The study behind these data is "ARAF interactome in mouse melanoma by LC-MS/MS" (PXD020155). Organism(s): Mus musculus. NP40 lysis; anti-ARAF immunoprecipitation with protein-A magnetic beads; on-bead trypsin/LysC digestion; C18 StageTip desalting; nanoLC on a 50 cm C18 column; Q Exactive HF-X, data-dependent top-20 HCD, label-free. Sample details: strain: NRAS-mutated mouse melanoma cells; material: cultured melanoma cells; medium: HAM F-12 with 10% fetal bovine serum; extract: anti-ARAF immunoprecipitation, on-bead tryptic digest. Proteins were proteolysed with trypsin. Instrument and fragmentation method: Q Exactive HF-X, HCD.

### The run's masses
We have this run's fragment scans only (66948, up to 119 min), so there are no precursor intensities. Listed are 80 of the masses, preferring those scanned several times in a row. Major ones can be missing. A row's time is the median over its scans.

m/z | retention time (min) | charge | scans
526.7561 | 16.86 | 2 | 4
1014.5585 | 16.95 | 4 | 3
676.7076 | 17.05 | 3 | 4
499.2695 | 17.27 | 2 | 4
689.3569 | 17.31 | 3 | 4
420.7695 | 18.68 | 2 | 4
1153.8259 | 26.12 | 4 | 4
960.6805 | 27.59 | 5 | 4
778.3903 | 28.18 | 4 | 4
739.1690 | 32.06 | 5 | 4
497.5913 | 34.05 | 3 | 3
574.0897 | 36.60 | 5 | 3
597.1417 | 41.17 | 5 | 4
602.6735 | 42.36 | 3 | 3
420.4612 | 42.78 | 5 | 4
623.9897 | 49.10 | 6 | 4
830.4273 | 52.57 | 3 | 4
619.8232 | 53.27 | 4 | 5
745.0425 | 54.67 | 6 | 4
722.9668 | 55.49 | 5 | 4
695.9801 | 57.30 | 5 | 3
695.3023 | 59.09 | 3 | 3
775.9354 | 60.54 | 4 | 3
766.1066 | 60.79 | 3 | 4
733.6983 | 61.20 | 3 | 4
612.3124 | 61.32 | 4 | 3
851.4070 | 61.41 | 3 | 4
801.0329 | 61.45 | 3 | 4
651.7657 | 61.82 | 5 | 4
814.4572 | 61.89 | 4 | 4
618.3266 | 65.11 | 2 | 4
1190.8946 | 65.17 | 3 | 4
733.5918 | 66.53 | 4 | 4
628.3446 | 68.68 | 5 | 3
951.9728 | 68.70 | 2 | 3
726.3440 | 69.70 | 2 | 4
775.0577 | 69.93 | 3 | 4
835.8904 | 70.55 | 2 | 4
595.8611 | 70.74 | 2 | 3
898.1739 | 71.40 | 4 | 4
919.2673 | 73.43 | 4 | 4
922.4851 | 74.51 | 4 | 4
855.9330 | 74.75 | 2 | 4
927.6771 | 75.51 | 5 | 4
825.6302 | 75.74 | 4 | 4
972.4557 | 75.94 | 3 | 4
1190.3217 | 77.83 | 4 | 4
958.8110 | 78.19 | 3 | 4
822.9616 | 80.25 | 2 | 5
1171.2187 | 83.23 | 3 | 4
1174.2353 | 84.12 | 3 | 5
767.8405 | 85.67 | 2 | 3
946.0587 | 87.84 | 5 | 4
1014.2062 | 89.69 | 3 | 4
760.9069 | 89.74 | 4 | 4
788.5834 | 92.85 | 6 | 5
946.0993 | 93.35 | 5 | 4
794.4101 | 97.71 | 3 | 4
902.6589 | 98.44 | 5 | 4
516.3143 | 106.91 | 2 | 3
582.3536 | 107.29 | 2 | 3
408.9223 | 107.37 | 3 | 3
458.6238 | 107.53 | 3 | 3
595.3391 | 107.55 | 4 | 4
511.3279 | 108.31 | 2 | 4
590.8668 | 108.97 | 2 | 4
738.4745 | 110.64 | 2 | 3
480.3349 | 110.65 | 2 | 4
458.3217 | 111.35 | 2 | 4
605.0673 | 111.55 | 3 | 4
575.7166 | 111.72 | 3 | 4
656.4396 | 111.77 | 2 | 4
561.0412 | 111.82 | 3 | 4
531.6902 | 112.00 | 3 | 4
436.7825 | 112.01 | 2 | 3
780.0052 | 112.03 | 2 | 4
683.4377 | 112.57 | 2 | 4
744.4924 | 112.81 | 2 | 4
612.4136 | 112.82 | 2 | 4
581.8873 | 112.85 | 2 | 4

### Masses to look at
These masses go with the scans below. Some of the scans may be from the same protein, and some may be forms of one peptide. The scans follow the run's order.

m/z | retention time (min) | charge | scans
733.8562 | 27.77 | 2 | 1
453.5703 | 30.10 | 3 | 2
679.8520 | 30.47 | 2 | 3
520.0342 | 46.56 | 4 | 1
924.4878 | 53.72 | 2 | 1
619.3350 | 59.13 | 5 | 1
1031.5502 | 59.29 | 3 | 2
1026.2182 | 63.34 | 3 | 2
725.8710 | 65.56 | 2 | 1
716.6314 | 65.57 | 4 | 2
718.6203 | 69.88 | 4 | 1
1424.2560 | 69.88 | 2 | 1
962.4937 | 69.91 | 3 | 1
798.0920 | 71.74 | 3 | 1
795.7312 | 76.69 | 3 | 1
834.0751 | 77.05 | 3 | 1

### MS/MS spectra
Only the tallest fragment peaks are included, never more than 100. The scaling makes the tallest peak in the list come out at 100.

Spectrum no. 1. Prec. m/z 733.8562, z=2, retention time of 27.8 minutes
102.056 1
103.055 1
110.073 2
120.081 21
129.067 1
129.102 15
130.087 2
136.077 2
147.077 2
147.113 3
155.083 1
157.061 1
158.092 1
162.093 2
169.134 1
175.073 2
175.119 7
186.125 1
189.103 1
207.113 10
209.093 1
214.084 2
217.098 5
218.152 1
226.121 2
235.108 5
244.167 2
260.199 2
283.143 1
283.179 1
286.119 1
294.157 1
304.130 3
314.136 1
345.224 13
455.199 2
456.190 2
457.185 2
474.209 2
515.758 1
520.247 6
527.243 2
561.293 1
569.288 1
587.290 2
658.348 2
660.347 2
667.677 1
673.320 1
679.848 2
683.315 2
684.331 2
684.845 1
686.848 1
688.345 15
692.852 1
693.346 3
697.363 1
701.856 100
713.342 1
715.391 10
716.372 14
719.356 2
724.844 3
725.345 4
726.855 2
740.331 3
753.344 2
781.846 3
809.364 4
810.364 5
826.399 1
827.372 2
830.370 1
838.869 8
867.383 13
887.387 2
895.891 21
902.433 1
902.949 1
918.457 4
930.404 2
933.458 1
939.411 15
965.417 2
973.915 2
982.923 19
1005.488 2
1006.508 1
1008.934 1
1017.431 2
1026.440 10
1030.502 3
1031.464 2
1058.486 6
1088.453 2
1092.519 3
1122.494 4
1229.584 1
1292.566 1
Peptide call: M[+15.9949]ARSSPYPTDVAR [fairly confident]
Source protein: 2-oxoglutarate dehydrogenase complex component E1 (Ogdh, Q60597)
Explained peaks: 175.119 is y1, 345.224 is y3, 561.293 is y5, 658.348 is y6, 918.457 is y8, 1005.488 is y9, 1092.519 is y10, 660.347 is y12^2, 809.364 is b7, 1122.494 is b10, 158.092 is y1-NH3, 1058.486 is b10-CH4SO, 701.856 is prec-CH4SO^2, 724.844 is prec-H2O^2, 725.345 is prec-NH3^2, 136.077 is imm. Y

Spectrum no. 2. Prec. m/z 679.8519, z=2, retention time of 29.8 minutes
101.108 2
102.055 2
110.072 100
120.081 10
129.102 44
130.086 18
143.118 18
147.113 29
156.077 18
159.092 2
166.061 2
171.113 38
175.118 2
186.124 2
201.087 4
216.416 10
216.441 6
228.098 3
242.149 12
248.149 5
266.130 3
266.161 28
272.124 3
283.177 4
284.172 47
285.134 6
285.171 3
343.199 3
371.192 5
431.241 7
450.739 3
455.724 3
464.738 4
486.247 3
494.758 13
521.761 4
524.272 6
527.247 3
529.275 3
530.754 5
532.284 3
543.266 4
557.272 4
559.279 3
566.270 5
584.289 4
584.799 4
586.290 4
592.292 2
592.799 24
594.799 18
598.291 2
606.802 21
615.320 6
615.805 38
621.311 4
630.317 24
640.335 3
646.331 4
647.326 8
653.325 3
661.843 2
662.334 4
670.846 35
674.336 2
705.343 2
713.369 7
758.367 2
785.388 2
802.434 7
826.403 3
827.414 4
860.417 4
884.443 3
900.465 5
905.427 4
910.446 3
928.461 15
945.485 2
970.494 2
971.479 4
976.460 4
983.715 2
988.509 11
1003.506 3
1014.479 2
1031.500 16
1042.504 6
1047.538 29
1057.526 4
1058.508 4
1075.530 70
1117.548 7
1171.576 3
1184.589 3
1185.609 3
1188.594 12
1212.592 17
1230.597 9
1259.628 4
Peptide call: VAAEWRNTFHK [confident]
Source protein: 2-oxoglutarate dehydrogenase complex component E1 (Ogdh, Q60597)
Explained peaks: 147.113 is y1, 284.172 is y2, 431.241 is y3, 532.284 is y4, 646.331 is y5, 802.434 is y6, 988.509 is y7, 494.758 is y7^2, 1117.548 is y8, 559.279 is y8^2, 1188.594 is y9, 594.799 is y9^2, 1259.628 is y10, 630.317 is y10^2, 171.113 is b2, 242.149 is b3, 371.192 is b4, 557.272 is b5, 713.369 is b6, 827.414 is b7, 928.461 is b8, 464.738 is b8^2, 1075.530 is b9, 1212.592 is b10, 606.802 is b10^2, 129.102 is y1-H2O, 130.086 is y1-NH3, 266.161 is y2-H2O, 970.494 is y7-H2O, 971.479 is y7-NH3, 486.247 is y7-NH3^2, 586.290 is y9-NH3^2, 621.311 is y10-H2O^2, 910.446 is b8-H2O, 1057.526 is b9-H2O, 1058.508 is b9-NH3, 598.291 is b10-NH3^2, 143.118 is a2, 343.199 is a4, 529.275 is a5, 900.465 is a8, 1047.538 is a9, 1184.589 is a10, 670.846 is prec-H2O^2, 201.087 is int. AE, 272.124 is int. AAE, 285.134 is int. FH, 543.266 is int. AEWR, 101.108 is imm. K, 102.055 is imm. E, 110.072 is imm. H, 120.081 is imm. F, 159.092 is imm. W

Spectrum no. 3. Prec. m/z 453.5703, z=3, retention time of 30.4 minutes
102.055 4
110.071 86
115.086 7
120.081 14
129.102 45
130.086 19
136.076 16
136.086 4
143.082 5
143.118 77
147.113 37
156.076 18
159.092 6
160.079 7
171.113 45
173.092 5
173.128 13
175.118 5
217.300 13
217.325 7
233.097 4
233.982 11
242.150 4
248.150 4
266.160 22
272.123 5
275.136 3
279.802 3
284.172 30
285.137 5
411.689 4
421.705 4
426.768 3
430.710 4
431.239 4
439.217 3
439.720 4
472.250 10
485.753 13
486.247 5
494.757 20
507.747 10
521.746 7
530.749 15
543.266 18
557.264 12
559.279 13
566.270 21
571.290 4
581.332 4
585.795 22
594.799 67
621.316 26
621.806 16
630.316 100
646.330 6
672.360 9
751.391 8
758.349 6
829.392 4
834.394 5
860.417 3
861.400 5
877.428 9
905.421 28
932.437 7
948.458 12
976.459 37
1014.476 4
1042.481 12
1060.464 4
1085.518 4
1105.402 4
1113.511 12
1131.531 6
The same neutral mass as scan 2, in a different charge state. Recurring here: scan 2's y1, y2, y3, y5, y7^2, y8^2, y9^2 and y10^2.
Peptide call: VAAEWRNTFHK [confident]
Source protein: 2-oxoglutarate dehydrogenase complex component E1 (Ogdh, Q60597)
Explained peaks: 147.113 is y1, 284.172 is y2, 431.239 is y3, 646.330 is y5, 494.757 is y7^2, 559.279 is y8^2, 594.799 is y9^2, 630.316 is y10^2, 171.113 is b2, 242.150 is b3, 129.102 is y1-H2O, 130.086 is y1-NH3, 266.160 is y2-H2O, 485.753 is y7-H2O^2, 486.247 is y7-NH3^2, 585.795 is y9-H2O^2, 621.316 is y10-H2O^2, 621.806 is y10-NH3^2, 143.118 is a2, 115.086 is int. AA-CO, 143.082 is int. AA, 272.123 is int. AAE, 285.137 is int. FH, 543.266 is int. AEWR, 102.055 is imm. E, 110.071 is imm. H, 120.081 is imm. F, 159.092 is imm. W

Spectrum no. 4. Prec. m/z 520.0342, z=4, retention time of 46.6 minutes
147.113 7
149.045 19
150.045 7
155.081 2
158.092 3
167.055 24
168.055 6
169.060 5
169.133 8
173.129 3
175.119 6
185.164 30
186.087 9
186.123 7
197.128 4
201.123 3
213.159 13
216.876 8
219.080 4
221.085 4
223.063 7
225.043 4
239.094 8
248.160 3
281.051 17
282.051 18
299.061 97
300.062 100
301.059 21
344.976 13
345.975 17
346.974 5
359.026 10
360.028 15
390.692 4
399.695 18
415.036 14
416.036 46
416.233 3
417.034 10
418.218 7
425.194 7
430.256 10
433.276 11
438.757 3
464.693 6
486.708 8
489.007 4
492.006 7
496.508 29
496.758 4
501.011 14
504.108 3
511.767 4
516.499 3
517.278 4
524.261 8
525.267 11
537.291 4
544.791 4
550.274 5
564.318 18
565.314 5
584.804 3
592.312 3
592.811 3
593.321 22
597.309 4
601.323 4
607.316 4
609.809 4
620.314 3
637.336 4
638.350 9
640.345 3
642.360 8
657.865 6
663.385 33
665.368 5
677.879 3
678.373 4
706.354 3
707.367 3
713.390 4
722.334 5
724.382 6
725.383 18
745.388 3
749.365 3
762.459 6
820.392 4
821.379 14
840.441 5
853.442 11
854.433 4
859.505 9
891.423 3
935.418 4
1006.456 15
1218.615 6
Peptide call: LVANPSHLEAADPVVMGKTK [fairly confident]
Source protein: 2-oxoglutarate dehydrogenase complex component E1 (Ogdh, Q60597)
Explained peaks: 147.113 is y1, 248.160 is y2, 433.276 is y4, 564.318 is y5, 663.385 is y6, 762.459 is y7, 859.505 is y8, 430.256 is y8^2, 840.441 is y16^2, 213.159 is b2, 1218.615 is b12, 609.809 is b12^2, 185.164 is a2

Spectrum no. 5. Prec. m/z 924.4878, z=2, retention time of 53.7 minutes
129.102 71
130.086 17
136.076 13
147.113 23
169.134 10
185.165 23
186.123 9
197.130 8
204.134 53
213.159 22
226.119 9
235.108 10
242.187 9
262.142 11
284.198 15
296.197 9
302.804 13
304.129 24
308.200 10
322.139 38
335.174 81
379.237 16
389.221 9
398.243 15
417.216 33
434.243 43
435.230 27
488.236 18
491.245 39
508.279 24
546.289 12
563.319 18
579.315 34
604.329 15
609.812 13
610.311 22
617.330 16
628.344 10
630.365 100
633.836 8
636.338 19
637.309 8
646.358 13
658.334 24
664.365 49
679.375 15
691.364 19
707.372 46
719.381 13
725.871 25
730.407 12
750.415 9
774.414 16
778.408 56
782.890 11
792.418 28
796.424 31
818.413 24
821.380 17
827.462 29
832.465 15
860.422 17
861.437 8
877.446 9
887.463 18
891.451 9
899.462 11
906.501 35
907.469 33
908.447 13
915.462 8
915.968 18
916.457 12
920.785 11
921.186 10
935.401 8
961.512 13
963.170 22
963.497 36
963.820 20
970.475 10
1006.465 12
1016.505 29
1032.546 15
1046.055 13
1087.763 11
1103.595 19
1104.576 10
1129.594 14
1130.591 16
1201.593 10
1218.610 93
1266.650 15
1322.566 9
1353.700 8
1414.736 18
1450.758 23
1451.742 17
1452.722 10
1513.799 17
Relative to scan 4, this peptide measures about 229.15 Da lighter. Recurring here: that scan's b2, b12, b12^2 and y1. Shifted by that mass, divided by the ion's charge: scan 4's y4 to 204.134 (y2 here), y5 to 335.174 (y3 here), y6 to 434.243 (y4 here), y8 to 630.365 (y6 here), y16^2 to 725.871 (y14^2 here).
Peptide call: LVANPSHLEAADPVVMGK [confident]
Source protein: 2-oxoglutarate dehydrogenase complex component E1 (Ogdh, Q60597)
Explained peaks: 147.113 is y1, 204.134 is y2, 335.174 is y3, 434.243 is y4, 630.365 is y6, 887.463 is y9, 1016.505 is y10, 1129.594 is y11, 1266.650 is y12, 633.836 is y12^2, 1353.700 is y13, 725.871 is y14^2, 782.890 is y15^2, 818.413 is y16^2, 213.159 is b2, 284.198 is b3, 398.243 is b4, 719.381 is b7, 832.465 is b8, 961.512 is b9, 1032.546 is b10, 1103.595 is b11, 1218.610 is b12, 609.812 is b12^2, 658.334 is b13^2, 1414.736 is b14, 1513.799 is b15, 129.102 is y1-H2O, 130.086 is y1-NH3, 186.123 is y2-H2O, 417.216 is y4-NH3, 435.230 is y9-H2O^2, 1201.593 is b12-NH3, 185.165 is a2, 915.968 is prec-NH3^2, 169.134 is int. PV-CO, 197.130 is int. PV, 296.197 is int. PVV, 1130.591 is y11 13C

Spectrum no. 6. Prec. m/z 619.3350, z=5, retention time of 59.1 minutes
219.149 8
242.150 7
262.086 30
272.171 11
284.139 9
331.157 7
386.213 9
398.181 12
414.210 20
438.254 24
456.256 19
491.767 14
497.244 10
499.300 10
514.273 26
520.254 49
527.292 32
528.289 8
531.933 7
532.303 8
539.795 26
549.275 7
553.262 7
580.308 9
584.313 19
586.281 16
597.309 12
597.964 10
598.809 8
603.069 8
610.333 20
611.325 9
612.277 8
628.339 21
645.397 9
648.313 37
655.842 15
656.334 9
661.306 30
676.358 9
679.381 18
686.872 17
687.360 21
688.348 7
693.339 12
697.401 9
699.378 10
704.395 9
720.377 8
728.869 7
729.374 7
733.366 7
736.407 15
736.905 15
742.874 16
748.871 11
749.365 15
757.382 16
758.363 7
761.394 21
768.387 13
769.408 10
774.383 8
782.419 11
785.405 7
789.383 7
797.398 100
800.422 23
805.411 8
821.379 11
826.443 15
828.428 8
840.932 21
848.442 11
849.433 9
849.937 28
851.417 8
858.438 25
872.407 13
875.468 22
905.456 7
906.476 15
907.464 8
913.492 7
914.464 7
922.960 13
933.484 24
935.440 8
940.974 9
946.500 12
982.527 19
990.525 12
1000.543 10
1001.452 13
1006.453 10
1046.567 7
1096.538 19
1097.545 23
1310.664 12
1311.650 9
Peptide call: VTDRNITLSLVANPSHLEAADPVVM[+15.9949]GKTK [fairly confident]
Source protein: 2-oxoglutarate dehydrogenase complex component E1 (Ogdh, Q60597)
Explained peaks: 580.308 is y5, 679.381 is y6, 438.254 is y8^2, 990.525 is y9, 848.442 is y16^2, 905.456 is y17^2, 940.974 is y18^2, 699.378 is b6, 800.422 is b7, 913.492 is b8, 1000.543 is b9, 805.411 is b23^3, 906.476 is b26^3, 782.419 is b7-H2O, 982.527 is b9-H2O, 491.767 is b9-H2O^2
Likely interfering peptide: RAGELTEDEVERVITIM[+15.9949]QNPR [z=4] - 272.171 is y2, 386.213 is y3, 414.210 is b4, 514.273 is y4, 527.292 is b5, 628.339 is b6, 661.306 is y5, 757.382 is b7, 872.407 is b8, 1001.452 is b9

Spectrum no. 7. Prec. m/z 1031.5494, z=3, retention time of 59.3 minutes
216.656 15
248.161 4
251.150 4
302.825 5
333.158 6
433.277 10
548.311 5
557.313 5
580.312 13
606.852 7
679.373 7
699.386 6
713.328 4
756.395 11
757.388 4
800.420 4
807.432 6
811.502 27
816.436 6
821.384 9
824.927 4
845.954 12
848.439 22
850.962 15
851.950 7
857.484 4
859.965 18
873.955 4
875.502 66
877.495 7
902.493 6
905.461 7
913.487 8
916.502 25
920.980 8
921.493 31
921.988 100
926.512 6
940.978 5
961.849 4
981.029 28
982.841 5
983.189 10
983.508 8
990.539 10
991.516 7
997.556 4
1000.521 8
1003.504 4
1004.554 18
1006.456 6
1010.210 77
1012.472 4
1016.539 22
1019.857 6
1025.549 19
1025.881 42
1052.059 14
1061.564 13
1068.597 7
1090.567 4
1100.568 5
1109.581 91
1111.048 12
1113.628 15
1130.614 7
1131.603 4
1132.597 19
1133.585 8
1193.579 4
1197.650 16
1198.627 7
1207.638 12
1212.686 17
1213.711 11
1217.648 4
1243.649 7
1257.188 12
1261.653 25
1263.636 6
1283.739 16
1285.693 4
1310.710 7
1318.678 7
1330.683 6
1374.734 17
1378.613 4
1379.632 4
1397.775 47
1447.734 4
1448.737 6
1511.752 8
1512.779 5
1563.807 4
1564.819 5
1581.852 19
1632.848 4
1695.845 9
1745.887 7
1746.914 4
The same neutral mass as scan 6, in a different charge state and at about the same time. The peaks in common include scan 6's b6, b7, y5, y6, y9, y16^2, y17^2 and y18^2.
Peptide call: VTDRNITLSLVANPSHLEAADPVVM[+15.9949]GKTK [confident]
Source protein: 2-oxoglutarate dehydrogenase complex component E1 (Ogdh, Q60597)
Explained peaks: 248.161 is y2, 433.277 is y4, 580.312 is y5, 679.373 is y6, 875.502 is y8, 990.539 is y9, 1061.564 is y10, 1132.597 is y11, 1261.653 is y12, 1374.734 is y13, 756.395 is y14^2, 1695.845 is y16, 848.439 is y16^2, 905.461 is y17^2, 940.978 is y18^2, 1090.567 is y21^2, 1197.650 is y23^2, 699.386 is b6, 800.420 is b7, 1113.628 is b10, 557.313 is b10^2, 1212.686 is b11, 606.852 is b11^2, 1283.739 is b12, 1397.775 is b13, 1581.852 is b15, 859.965 is b16^2, 916.502 is b17^2, 981.029 is b18^2, 1016.539 is b19^2, 1052.059 is b20^2, 1109.581 is b21^2, 1207.638 is b23^2, 1257.188 is b24^2, 1330.683 is b25^2, 811.502 is y8-CH4SO, 857.484 is y8-H2O, 1243.649 is y12-H2O, 816.436 is y16-CH4SO^2, 983.508 is b9-NH3, 548.311 is b10-H2O^2, 1564.819 is b15-NH3, 850.962 is b16-H2O^2, 1100.568 is b21-H2O^2, 1198.627 is b23-H2O^2, 1025.549 is prec-H2O^3, 1025.881 is prec-NH3^3, 251.150 is int. HL, 333.158 is int. M[+15.9949]GK

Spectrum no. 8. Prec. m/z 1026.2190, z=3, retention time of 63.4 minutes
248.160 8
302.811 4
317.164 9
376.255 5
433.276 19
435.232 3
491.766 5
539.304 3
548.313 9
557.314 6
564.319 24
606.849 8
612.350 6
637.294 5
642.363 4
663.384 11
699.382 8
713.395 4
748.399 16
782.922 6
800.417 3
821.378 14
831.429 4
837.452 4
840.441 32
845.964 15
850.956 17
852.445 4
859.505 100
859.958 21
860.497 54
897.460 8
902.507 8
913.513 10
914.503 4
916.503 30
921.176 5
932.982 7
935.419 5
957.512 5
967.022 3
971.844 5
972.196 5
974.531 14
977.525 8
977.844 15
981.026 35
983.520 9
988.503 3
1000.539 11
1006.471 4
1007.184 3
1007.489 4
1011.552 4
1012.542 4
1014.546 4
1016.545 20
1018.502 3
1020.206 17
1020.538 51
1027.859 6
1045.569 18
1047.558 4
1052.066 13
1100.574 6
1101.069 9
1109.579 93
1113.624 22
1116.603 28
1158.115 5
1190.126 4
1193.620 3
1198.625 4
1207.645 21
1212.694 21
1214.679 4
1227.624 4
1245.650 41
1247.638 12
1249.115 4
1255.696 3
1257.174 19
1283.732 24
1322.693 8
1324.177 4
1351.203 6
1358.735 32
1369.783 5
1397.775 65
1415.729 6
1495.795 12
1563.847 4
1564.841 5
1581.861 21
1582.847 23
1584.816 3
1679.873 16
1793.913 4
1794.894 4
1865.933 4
Against scan 7, the neutral mass is about 15.99 Da lighter. Recurring here: that scan's b18^2, b19^2, b20^2, b21^2, b23^2, b24^2, y2 and y4. Moved by the same mass, divided by the ion's charge: that scan's b25^2 to 1322.693, y5 to 564.319, y6 to 663.384, y8 to 859.505, y9 to 974.531.
Peptide call: VTDRNITLSLVANPSHLEAADPVVMGKTK [confident]
Source protein: 2-oxoglutarate dehydrogenase complex component E1 (Ogdh, Q60597)
Explained peaks: 248.160 is y2, 376.255 is y3, 433.276 is y4, 564.319 is y5, 663.384 is y6, 859.505 is y8, 974.531 is y9, 1045.569 is y10, 1116.603 is y11, 1245.650 is y12, 1358.735 is y13, 1495.795 is y14, 748.399 is y14^2, 1679.873 is y16, 840.441 is y16^2, 1793.913 is y17, 897.460 is y17^2, 932.982 is y18^2, 921.176 is y26^3, 699.382 is b6, 800.417 is b7, 913.513 is b8, 1000.539 is b9, 1113.624 is b10, 557.314 is b10^2, 1212.694 is b11, 606.849 is b11^2, 1283.732 is b12, 642.363 is b12^2, 1397.775 is b13, 1581.861 is b15, 859.958 is b16^2, 916.503 is b17^2, 981.026 is b18^2, 1016.545 is b19^2, 1052.066 is b20^2, 1109.579 is b21^2, 1158.115 is b22^2, 1207.645 is b23^2, 1257.174 is b24^2, 1322.693 is b25^2, 1351.203 is b26^2, 957.512 is y9-NH3, 1227.624 is y12-H2O, 831.429 is y16-H2O^2, 983.520 is b9-NH3, 491.766 is b9-H2O^2, 548.313 is b10-H2O^2, 1563.847 is b15-H2O, 1564.841 is b15-NH3, 782.922 is b15-NH3^2, 850.956 is b16-H2O^2, 1100.574 is b21-H2O^2, 1101.069 is b21-NH3^2, 1198.625 is b23-H2O^2, 1369.783 is a13, 1020.206 is prec-H2O^3, 1020.538 is prec-NH3^3, 317.164 is int. MGK, 435.232 is int. PSHL, 612.350 is int. PVVMGK

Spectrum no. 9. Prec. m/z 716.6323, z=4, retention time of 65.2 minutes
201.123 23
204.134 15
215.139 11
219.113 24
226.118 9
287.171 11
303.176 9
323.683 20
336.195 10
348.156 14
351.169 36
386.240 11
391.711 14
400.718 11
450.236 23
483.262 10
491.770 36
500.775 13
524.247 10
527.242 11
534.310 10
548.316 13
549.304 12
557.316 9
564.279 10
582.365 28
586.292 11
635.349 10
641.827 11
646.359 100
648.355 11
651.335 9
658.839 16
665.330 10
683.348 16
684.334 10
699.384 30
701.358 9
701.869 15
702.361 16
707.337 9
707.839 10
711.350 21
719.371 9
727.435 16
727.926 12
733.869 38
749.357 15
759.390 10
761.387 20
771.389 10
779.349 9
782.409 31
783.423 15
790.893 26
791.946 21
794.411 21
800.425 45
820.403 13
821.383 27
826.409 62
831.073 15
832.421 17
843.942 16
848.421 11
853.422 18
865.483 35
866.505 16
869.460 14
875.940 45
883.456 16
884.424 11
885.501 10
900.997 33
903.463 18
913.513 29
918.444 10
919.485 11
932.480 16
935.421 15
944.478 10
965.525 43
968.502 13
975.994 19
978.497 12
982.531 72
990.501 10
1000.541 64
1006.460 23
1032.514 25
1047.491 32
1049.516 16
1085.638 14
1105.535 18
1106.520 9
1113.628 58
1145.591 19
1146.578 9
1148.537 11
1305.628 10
Against scan 7, this peptide measures about 229.13 Da lighter. The peaks in common include that scan's b6, b7, b10 and b10^2. Shifted by that mass: scan 7's y6 to 450.236 (y4 here), y10 to 832.421 (y8 here), y11 to 903.463 (y9 here), y12 to 1032.514 (y10 here), y13 to 1145.591 (y11 here).
Peptide call: VTDRNITLSLVANPSHLEAADPVVM[+15.9949]GK [confident]
Source protein: 2-oxoglutarate dehydrogenase complex component E1 (Ogdh, Q60597)
Explained peaks: 204.134 is y2, 351.169 is y3, 450.236 is y4, 549.304 is y5, 646.359 is y6, 323.683 is y6^2, 761.387 is y7, 832.421 is y8, 903.463 is y9, 1032.514 is y10, 1145.591 is y11, 641.827 is y12^2, 733.869 is y14^2, 790.893 is y15^2, 826.409 is y16^2, 875.940 is y17^2, 932.480 is y18^2, 975.994 is y19^2, 201.123 is b2, 586.292 is b5, 699.384 is b6, 800.425 is b7, 400.718 is b7^2, 913.513 is b8, 1000.541 is b9, 500.775 is b9^2, 1113.628 is b10, 557.316 is b10^2, 287.171 is y3-CH4SO, 386.240 is y4-CH4SO, 968.502 is y10-CH4SO, 701.869 is y14-CH4SO^2, 794.411 is y16-CH4SO^2, 843.942 is y17-CH4SO^2, 782.409 is b7-H2O, 391.711 is b7-H2O^2, 982.531 is b9-H2O, 491.770 is b9-H2O^2, 548.316 is b10-H2O^2, 215.139 is int. IT, 564.279 is int. PSHLE

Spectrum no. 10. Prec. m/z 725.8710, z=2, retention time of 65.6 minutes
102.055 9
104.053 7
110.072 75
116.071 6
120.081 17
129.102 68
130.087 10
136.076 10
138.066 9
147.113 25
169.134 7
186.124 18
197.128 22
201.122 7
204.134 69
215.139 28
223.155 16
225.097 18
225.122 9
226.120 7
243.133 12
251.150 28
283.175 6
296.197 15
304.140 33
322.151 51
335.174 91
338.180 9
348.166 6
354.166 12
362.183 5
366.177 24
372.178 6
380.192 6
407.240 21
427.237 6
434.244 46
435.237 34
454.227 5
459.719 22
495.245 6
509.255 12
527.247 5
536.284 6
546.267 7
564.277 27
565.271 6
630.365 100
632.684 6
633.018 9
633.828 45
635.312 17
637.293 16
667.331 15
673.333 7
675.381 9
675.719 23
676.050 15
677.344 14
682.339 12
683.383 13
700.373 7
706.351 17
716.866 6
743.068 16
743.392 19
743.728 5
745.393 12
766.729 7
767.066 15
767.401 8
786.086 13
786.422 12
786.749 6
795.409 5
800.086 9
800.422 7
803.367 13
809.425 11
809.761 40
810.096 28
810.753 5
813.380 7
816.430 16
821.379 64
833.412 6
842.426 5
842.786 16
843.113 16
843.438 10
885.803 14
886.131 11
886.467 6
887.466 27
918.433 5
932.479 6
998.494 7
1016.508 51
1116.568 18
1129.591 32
Against scan 5, the neutral mass is about 397.23 Da lighter. The peaks in common include that scan's y2, y3, y4, y6, y9, y10, y11 and y12^2. Shifted by that mass: that scan's b7 to 322.151 (b3 here), b8 to 435.237 (b4 here), b9 to 564.277 (b5 here), b10 to 635.312 (b6 here), b11 to 706.351 (b7 here).
Peptide call: PSHLEAADPVVMGK [confident]
Source protein: 2-oxoglutarate dehydrogenase complex component E1 (Ogdh, Q60597)
Explained peaks: 147.113 is y1, 204.134 is y2, 335.174 is y3, 434.244 is y4, 630.365 is y6, 745.393 is y7, 816.430 is y8, 887.466 is y9, 1016.508 is y10, 1129.591 is y11, 633.828 is y12^2, 677.344 is y13^2, 322.151 is b3, 435.237 is b4, 564.277 is b5, 635.312 is b6, 706.351 is b7, 821.379 is b8, 918.433 is b9, 459.719 is b9^2, 509.255 is b10^2, 1116.568 is b11, 129.102 is y1-H2O, 130.087 is y1-NH3, 186.124 is y2-H2O, 998.494 is y10-H2O, 304.140 is b3-H2O, 546.267 is b5-H2O, 803.367 is b8-H2O, 407.240 is a4, 536.284 is a5, 716.866 is prec-H2O^2, 169.134 is int. PV-CO, 197.128 is int. PV, 215.139 is int. LE-CO, 223.155 is int. HL-CO, 225.097 is int. SH, 225.122 is int. LE-H2O, 243.133 is int. LE, 251.150 is int. HL, 296.197 is int. PVV, 338.180 is int. SHL, 362.183 is int. HLE-H2O, 380.192 is int. HLE, 427.237 is int. PVVM, 102.055 is imm. E, 104.053 is imm. M, 110.072 is imm. H

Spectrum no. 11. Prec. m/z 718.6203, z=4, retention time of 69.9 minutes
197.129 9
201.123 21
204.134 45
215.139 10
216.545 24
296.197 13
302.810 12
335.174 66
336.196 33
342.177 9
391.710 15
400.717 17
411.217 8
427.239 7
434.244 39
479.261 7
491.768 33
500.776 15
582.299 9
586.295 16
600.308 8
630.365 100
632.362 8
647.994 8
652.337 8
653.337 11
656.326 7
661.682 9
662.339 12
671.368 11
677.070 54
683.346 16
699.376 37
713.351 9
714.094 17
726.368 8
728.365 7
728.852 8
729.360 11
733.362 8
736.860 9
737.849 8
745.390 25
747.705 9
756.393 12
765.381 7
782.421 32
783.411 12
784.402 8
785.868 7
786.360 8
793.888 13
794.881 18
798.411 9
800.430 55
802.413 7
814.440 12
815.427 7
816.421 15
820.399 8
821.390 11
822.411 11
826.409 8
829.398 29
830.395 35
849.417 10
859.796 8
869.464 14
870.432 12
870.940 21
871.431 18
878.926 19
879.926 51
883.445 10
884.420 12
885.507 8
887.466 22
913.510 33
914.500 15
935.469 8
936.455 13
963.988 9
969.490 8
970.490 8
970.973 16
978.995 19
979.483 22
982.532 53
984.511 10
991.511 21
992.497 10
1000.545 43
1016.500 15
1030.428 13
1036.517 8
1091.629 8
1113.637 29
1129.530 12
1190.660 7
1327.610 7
Compared with scan 9, the neutral mass is about 7.95 Da heavier. Recurring here: scan 9's b6, b7, b7^2, b8, b9, b9^2, b10 and y2. Shifted by that mass, divided by the ion's charge: that scan's y14^2 to 737.849, y15^2 to 794.881, y16^2 to 830.395, y17^2 to 879.926, y18^2 to 936.455.
Peptide call: VTDRNITLSLVANPSHLEAADPVVMGK with an aluminium ion in place of three protons (+23.958 Da) (unlocalised) [fairly confident]
Source protein: 2-oxoglutarate dehydrogenase complex component E1 (Ogdh, Q60597)
Explained peaks: 204.134 is y2, 335.174 is y3, 434.244 is y4, 630.365 is y6, 745.390 is y7, 816.421 is y8, 887.466 is y9, 737.849 is y14^2, 794.881 is y15^2, 830.395 is y16^2, 879.926 is y17^2, 936.455 is y18^2, 1036.517 is y20^2, 201.123 is b2, 586.295 is b5, 699.376 is b6, 800.430 is b7, 400.717 is b7^2, 913.510 is b8, 1000.545 is b9, 500.776 is b9^2, 1113.637 is b10, 662.339 is b18^3, 728.365 is y7-NH3, 798.411 is y8-H2O, 869.464 is y9-H2O, 870.432 is y9-NH3, 728.852 is y14-H2O^2, 785.868 is y15-H2O^2, 786.360 is y15-NH3^2, 821.390 is y16-H2O^2, 970.973 is y19-H2O^2, 782.421 is b7-H2O, 391.710 is b7-H2O^2, 982.532 is b9-H2O, 491.768 is b9-H2O^2, 197.129 is int. PV, 215.139 is int. IT, 296.197 is int. PVV, 427.239 is int. PVVM, 729.360 is y14-H2O^2 13C

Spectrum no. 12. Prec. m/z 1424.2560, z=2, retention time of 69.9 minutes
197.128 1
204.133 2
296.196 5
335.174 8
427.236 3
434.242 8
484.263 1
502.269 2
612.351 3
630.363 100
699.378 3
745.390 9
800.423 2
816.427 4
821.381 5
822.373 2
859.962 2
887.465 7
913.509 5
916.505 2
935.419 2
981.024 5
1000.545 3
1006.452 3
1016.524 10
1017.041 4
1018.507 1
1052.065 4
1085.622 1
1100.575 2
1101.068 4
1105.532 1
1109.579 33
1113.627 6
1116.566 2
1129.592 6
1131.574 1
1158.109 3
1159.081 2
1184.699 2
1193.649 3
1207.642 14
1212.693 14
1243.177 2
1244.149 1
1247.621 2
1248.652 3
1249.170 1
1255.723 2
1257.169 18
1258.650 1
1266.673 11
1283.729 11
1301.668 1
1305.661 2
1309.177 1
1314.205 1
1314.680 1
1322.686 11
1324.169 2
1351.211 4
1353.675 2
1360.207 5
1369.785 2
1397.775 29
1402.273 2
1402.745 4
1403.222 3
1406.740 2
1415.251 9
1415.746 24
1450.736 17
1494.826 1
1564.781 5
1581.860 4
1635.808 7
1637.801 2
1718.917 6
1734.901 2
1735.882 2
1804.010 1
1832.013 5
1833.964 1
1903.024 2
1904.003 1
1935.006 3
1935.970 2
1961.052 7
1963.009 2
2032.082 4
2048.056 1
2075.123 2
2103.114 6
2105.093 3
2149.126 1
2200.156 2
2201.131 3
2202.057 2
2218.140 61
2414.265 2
Relative to scan 9, the neutral mass is about 16.00 Da lighter. The peaks in common include scan 9's b6, b7, b8, b9, b10 and y2. Shifted by that mass: that scan's y3 to 335.174, y4 to 434.242, y6 to 630.363, y7 to 745.390, y8 to 816.427.
Peptide call: VTDRNITLSLVANPSHLEAADPVVMGK [confident]
Source protein: 2-oxoglutarate dehydrogenase complex component E1 (Ogdh, Q60597)
Explained peaks: 204.133 is y2, 335.174 is y3, 434.242 is y4, 630.363 is y6, 745.390 is y7, 816.427 is y8, 887.465 is y9, 1129.592 is y11, 1353.675 is y13, 1450.736 is y14, 1564.781 is y15, 1635.808 is y16, 1734.901 is y17, 1935.006 is y19, 2149.126 is y21, 699.378 is b6, 800.423 is b7, 913.509 is b8, 1000.545 is b9, 1113.627 is b10, 1212.693 is b11, 1283.729 is b12, 1397.775 is b13, 1494.826 is b14, 1581.860 is b15, 1718.917 is b16, 859.962 is b16^2, 1832.013 is b17, 916.505 is b17^2, 1961.052 is b18, 981.024 is b18^2, 2032.082 is b19, 2103.114 is b20, 1052.065 is b20^2, 2218.140 is b21, 1109.579 is b21^2, 1158.109 is b22^2, 2414.265 is b23, 1207.642 is b23^2, 1257.169 is b24^2, 1322.686 is b25^2, 1351.211 is b26^2, 1248.652 is y12-H2O, 2200.156 is b21-H2O, 2201.131 is b21-NH3, 1100.575 is b21-H2O^2, 1101.068 is b21-NH3^2, 1184.699 is a11, 1369.785 is a13, 1804.010 is a17, 2075.123 is a20, 1415.251 is prec-H2O^2, 1415.746 is prec-NH3^2, 197.128 is int. PV, 296.196 is int. PVV, 427.236 is int. PVVM

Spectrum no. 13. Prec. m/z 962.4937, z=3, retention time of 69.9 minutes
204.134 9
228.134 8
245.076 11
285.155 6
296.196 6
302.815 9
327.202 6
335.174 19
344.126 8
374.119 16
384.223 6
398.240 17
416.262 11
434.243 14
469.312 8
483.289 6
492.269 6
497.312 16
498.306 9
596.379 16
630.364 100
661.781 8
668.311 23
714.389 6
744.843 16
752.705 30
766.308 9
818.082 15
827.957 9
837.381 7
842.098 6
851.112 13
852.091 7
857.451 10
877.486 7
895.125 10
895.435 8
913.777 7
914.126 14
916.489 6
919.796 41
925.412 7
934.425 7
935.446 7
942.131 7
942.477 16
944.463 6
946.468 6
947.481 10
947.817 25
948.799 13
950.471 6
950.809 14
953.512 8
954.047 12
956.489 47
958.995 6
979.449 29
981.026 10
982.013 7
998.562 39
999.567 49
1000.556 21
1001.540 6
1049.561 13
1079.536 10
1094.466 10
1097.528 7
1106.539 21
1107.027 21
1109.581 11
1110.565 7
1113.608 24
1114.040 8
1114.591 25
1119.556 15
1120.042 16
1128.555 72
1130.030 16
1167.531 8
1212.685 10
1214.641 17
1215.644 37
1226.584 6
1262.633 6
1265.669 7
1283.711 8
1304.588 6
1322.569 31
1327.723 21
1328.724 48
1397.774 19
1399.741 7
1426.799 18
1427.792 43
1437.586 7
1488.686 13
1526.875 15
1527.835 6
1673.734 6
Compared with scan 12, this peptide measures about 37.96 Da heavier. The peaks in common include scan 12's b12, b13, b17^2, b18^2, y2, y3, y4 and y6. Shifted by that mass, divided by the ion's charge: scan 12's b21^2 to 1128.555, y9 to 925.412, y11 to 1167.531, y14 to 1488.686, y16 to 1673.734.
Peptide call: VTDRNITLSLVANPSHLEAADPVVMGK plus a potassium ion in place of a proton (+37.956 Da), site not determined [fairly confident]
Source protein: 2-oxoglutarate dehydrogenase complex component E1 (Ogdh, Q60597)
Explained peaks: 204.134 is y2, 335.174 is y3, 434.243 is y4, 630.364 is y6, 925.412 is y9, 1167.531 is y11, 1304.588 is y12, 1488.686 is y14, 744.843 is y14^2, 1673.734 is y16, 837.381 is y16^2, 1000.556 is b9, 1113.608 is b10, 1212.685 is b11, 1283.711 is b12, 1397.774 is b13, 916.489 is b17^2, 981.026 is b18^2, 1128.555 is b21^2, 1226.584 is b23^2, 766.308 is y7-NH3, 492.269 is b9-NH3^2, 1119.556 is b21-H2O^2, 1120.042 is b21-NH3^2, 956.489 is prec-H2O^3, 285.155 is int. VAN, 296.196 is int. PVV, 398.240 is int. LVAN

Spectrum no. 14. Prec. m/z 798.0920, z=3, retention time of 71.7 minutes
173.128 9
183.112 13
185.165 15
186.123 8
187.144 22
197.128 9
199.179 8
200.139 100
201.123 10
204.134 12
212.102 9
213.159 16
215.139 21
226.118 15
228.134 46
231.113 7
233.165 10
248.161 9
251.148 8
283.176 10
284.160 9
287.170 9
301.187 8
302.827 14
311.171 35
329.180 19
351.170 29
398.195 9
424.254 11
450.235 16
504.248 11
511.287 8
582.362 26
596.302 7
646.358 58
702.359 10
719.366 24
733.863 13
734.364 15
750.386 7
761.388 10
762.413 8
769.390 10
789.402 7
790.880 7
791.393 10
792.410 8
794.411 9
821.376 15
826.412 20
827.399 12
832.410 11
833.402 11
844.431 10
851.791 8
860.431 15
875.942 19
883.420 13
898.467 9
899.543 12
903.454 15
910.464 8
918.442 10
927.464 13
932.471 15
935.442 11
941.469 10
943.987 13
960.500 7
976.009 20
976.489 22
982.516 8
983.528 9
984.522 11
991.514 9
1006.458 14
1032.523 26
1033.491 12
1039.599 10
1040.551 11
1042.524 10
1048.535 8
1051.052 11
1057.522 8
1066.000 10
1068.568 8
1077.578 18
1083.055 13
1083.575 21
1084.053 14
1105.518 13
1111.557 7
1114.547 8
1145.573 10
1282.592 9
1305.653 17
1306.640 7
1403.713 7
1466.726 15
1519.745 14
Against scan 9, the neutral mass is about 471.25 Da lighter. The peaks in common include that scan's y10, y11, y14^2, y15^2, y16^2, y17^2, y18^2 and y19^2. Shifted by that mass: that scan's b6 to 228.134 (b2 here), b7 to 329.180 (b3 here).
Peptide call: NITLSLVANPSHLEAADPVVM[+15.9949]GK [confident]
Source protein: 2-oxoglutarate dehydrogenase complex component E1 (Ogdh, Q60597)
Explained peaks: 204.134 is y2, 351.170 is y3, 450.235 is y4, 646.358 is y6, 761.388 is y7, 832.410 is y8, 903.454 is y9, 1032.523 is y10, 1145.573 is y11, 1466.726 is y14, 733.863 is y14^2, 790.880 is y15^2, 826.412 is y16^2, 875.942 is y17^2, 932.471 is y18^2, 976.009 is y19^2, 1083.055 is y21^2, 228.134 is b2, 329.180 is b3, 186.123 is y2-H2O, 287.170 is y3-CH4SO, 582.362 is y6-CH4SO, 794.411 is y16-CH4SO^2, 311.171 is b3-H2O, 424.254 is b4-H2O, 511.287 is b5-H2O, 200.139 is a2, 301.187 is a3, 792.410 is prec-NH3^3, 734.364 is y14^2 13C

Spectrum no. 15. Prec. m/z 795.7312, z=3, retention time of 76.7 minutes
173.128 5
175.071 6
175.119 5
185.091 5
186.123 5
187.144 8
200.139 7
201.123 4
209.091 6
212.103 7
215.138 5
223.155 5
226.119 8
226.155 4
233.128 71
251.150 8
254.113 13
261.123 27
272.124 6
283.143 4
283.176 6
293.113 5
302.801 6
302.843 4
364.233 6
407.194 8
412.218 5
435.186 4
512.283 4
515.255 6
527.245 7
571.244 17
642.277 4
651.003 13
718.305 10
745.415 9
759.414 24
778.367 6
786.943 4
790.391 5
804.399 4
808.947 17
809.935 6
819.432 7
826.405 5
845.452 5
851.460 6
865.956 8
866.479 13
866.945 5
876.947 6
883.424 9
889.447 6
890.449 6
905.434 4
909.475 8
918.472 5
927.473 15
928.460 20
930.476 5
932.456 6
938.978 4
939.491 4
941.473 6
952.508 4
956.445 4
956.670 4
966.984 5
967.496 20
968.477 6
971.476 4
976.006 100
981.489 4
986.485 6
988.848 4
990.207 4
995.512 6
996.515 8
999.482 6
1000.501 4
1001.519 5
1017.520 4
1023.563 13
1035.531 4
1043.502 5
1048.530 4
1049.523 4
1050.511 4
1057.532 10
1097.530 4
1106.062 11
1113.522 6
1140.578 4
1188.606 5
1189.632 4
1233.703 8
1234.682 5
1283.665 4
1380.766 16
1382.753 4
Peptide call: SSPYPTDVARVVNAPIFHVNSD [confident]
Source protein: 2-oxoglutarate dehydrogenase complex component E1 (Ogdh, Q60597)
Explained peaks: 571.244 is y5, 718.305 is y6, 928.460 is y8, 999.482 is y9, 1113.522 is y10, 819.432 is y15^2, 876.947 is y16^2, 927.473 is y17^2, 976.006 is y18^2, 1057.532 is y19^2, 1106.062 is y20^2, 175.071 is b2, 272.124 is b3, 435.186 is b4, 407.194 is y7-H2O^2, 981.489 is y9-H2O, 918.472 is y17-H2O^2, 966.984 is y18-H2O^2, 1048.530 is y19-H2O^2, 1097.530 is y20-NH3^2, 1140.578 is y21-H2O^2, 254.113 is b3-H2O, 967.496 is b18-H2O^2, 1017.520 is b19-NH3^2

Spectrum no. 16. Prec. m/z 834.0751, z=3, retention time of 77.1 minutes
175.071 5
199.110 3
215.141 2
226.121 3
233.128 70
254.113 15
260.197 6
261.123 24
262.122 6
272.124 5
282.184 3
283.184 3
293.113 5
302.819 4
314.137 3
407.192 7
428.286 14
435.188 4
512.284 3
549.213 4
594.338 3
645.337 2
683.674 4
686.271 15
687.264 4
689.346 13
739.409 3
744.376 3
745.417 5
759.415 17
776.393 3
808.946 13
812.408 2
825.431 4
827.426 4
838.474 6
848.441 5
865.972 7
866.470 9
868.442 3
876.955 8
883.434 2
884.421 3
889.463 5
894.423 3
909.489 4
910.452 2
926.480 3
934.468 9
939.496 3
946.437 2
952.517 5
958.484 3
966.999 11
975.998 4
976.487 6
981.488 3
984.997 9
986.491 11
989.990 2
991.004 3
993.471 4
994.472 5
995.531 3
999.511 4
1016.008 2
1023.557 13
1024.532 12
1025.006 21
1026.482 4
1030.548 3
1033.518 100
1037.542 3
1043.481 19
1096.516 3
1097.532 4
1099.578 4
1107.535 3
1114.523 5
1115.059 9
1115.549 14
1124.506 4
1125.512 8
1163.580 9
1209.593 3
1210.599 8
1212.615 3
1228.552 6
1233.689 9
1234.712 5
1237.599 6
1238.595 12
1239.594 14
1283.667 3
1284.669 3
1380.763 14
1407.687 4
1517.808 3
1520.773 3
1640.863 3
Relative to scan 15, the neutral mass is about 115.03 Da heavier. Recurring here: scan 15's b2, b3 and b4. Moved by the same mass, divided by the ion's charge: scan 15's y5 to 686.271 (y6 here), y8 to 1043.481 (y9 here), y9 to 1114.523 (y10 here), y10 to 1228.552 (y11 here), y15^2 to 876.955 (y16^2 here).
Peptide call: SSPYPTDVARVVNAPIFHVNSDD [confident]
Source protein: 2-oxoglutarate dehydrogenase complex component E1 (Ogdh, Q60597)
Explained peaks: 549.213 is y5, 686.271 is y6, 946.437 is y8, 1043.481 is y9, 1114.523 is y10, 1228.552 is y11, 827.426 is y15^2, 876.955 is y16^2, 934.468 is y17^2, 984.997 is y18^2, 1033.518 is y19^2, 1115.059 is y20^2, 1163.580 is y21^2, 175.071 is b2, 272.124 is b3, 435.188 is b4, 976.487 is b18^2, 1096.516 is y10-H2O, 868.442 is y16-NH3^2, 975.998 is y18-H2O^2, 1024.532 is y19-H2O^2, 1025.006 is y19-NH3^2, 254.113 is b3-H2O, 825.431 is b16-H2O^2, 407.192 is a4, 282.184 is int. API, 314.137 is int. PTD, 594.338 is int. PIFHV

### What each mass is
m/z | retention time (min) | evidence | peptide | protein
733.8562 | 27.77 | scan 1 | M[+15.9949]ARSSPYPTDVAR | Ogdh
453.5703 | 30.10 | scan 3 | VAAEWRNTFHK | Ogdh
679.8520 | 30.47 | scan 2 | VAAEWRNTFHK | Ogdh
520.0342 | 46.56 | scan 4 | LVANPSHLEAADPVVMGKTK | Ogdh
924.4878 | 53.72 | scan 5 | LVANPSHLEAADPVVMGK | Ogdh
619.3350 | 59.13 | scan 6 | VTDRNITLSLVANPSHLEAADPVVM[+15.9949]GKTK | Ogdh
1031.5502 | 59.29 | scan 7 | VTDRNITLSLVANPSHLEAADPVVM[+15.9949]GKTK | Ogdh
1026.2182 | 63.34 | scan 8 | VTDRNITLSLVANPSHLEAADPVVMGKTK | Ogdh
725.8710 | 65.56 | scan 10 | PSHLEAADPVVMGK | Ogdh
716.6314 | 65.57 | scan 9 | VTDRNITLSLVANPSHLEAADPVVM[+15.9949]GK | Ogdh
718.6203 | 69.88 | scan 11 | VTDRNITLSLVANPSHLEAADPVVMGK + an aluminium ion in place of three protons (+23.958 Da) (site open) | Ogdh
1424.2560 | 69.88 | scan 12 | VTDRNITLSLVANPSHLEAADPVVMGK | Ogdh
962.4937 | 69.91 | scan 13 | VTDRNITLSLVANPSHLEAADPVVMGK plus a potassium ion in place of a proton (+37.956 Da), site not determined | Ogdh
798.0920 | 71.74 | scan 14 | NITLSLVANPSHLEAADPVVM[+15.9949]GK | Ogdh
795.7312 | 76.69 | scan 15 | SSPYPTDVARVVNAPIFHVNSD | Ogdh
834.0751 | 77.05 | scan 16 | SSPYPTDVARVVNAPIFHVNSDD | Ogdh

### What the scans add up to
- Scans 1, 2, 3, 4, 5, 6, 7, 8, 9, 10, 11, 12, 13, 14, 15 and 16: 10 peptides of 2-oxoglutarate dehydrogenase complex component E1 (Ogdh, Q60597). These scans cover residues 361-389, 454-479 and 489-499 of its 1023 residues.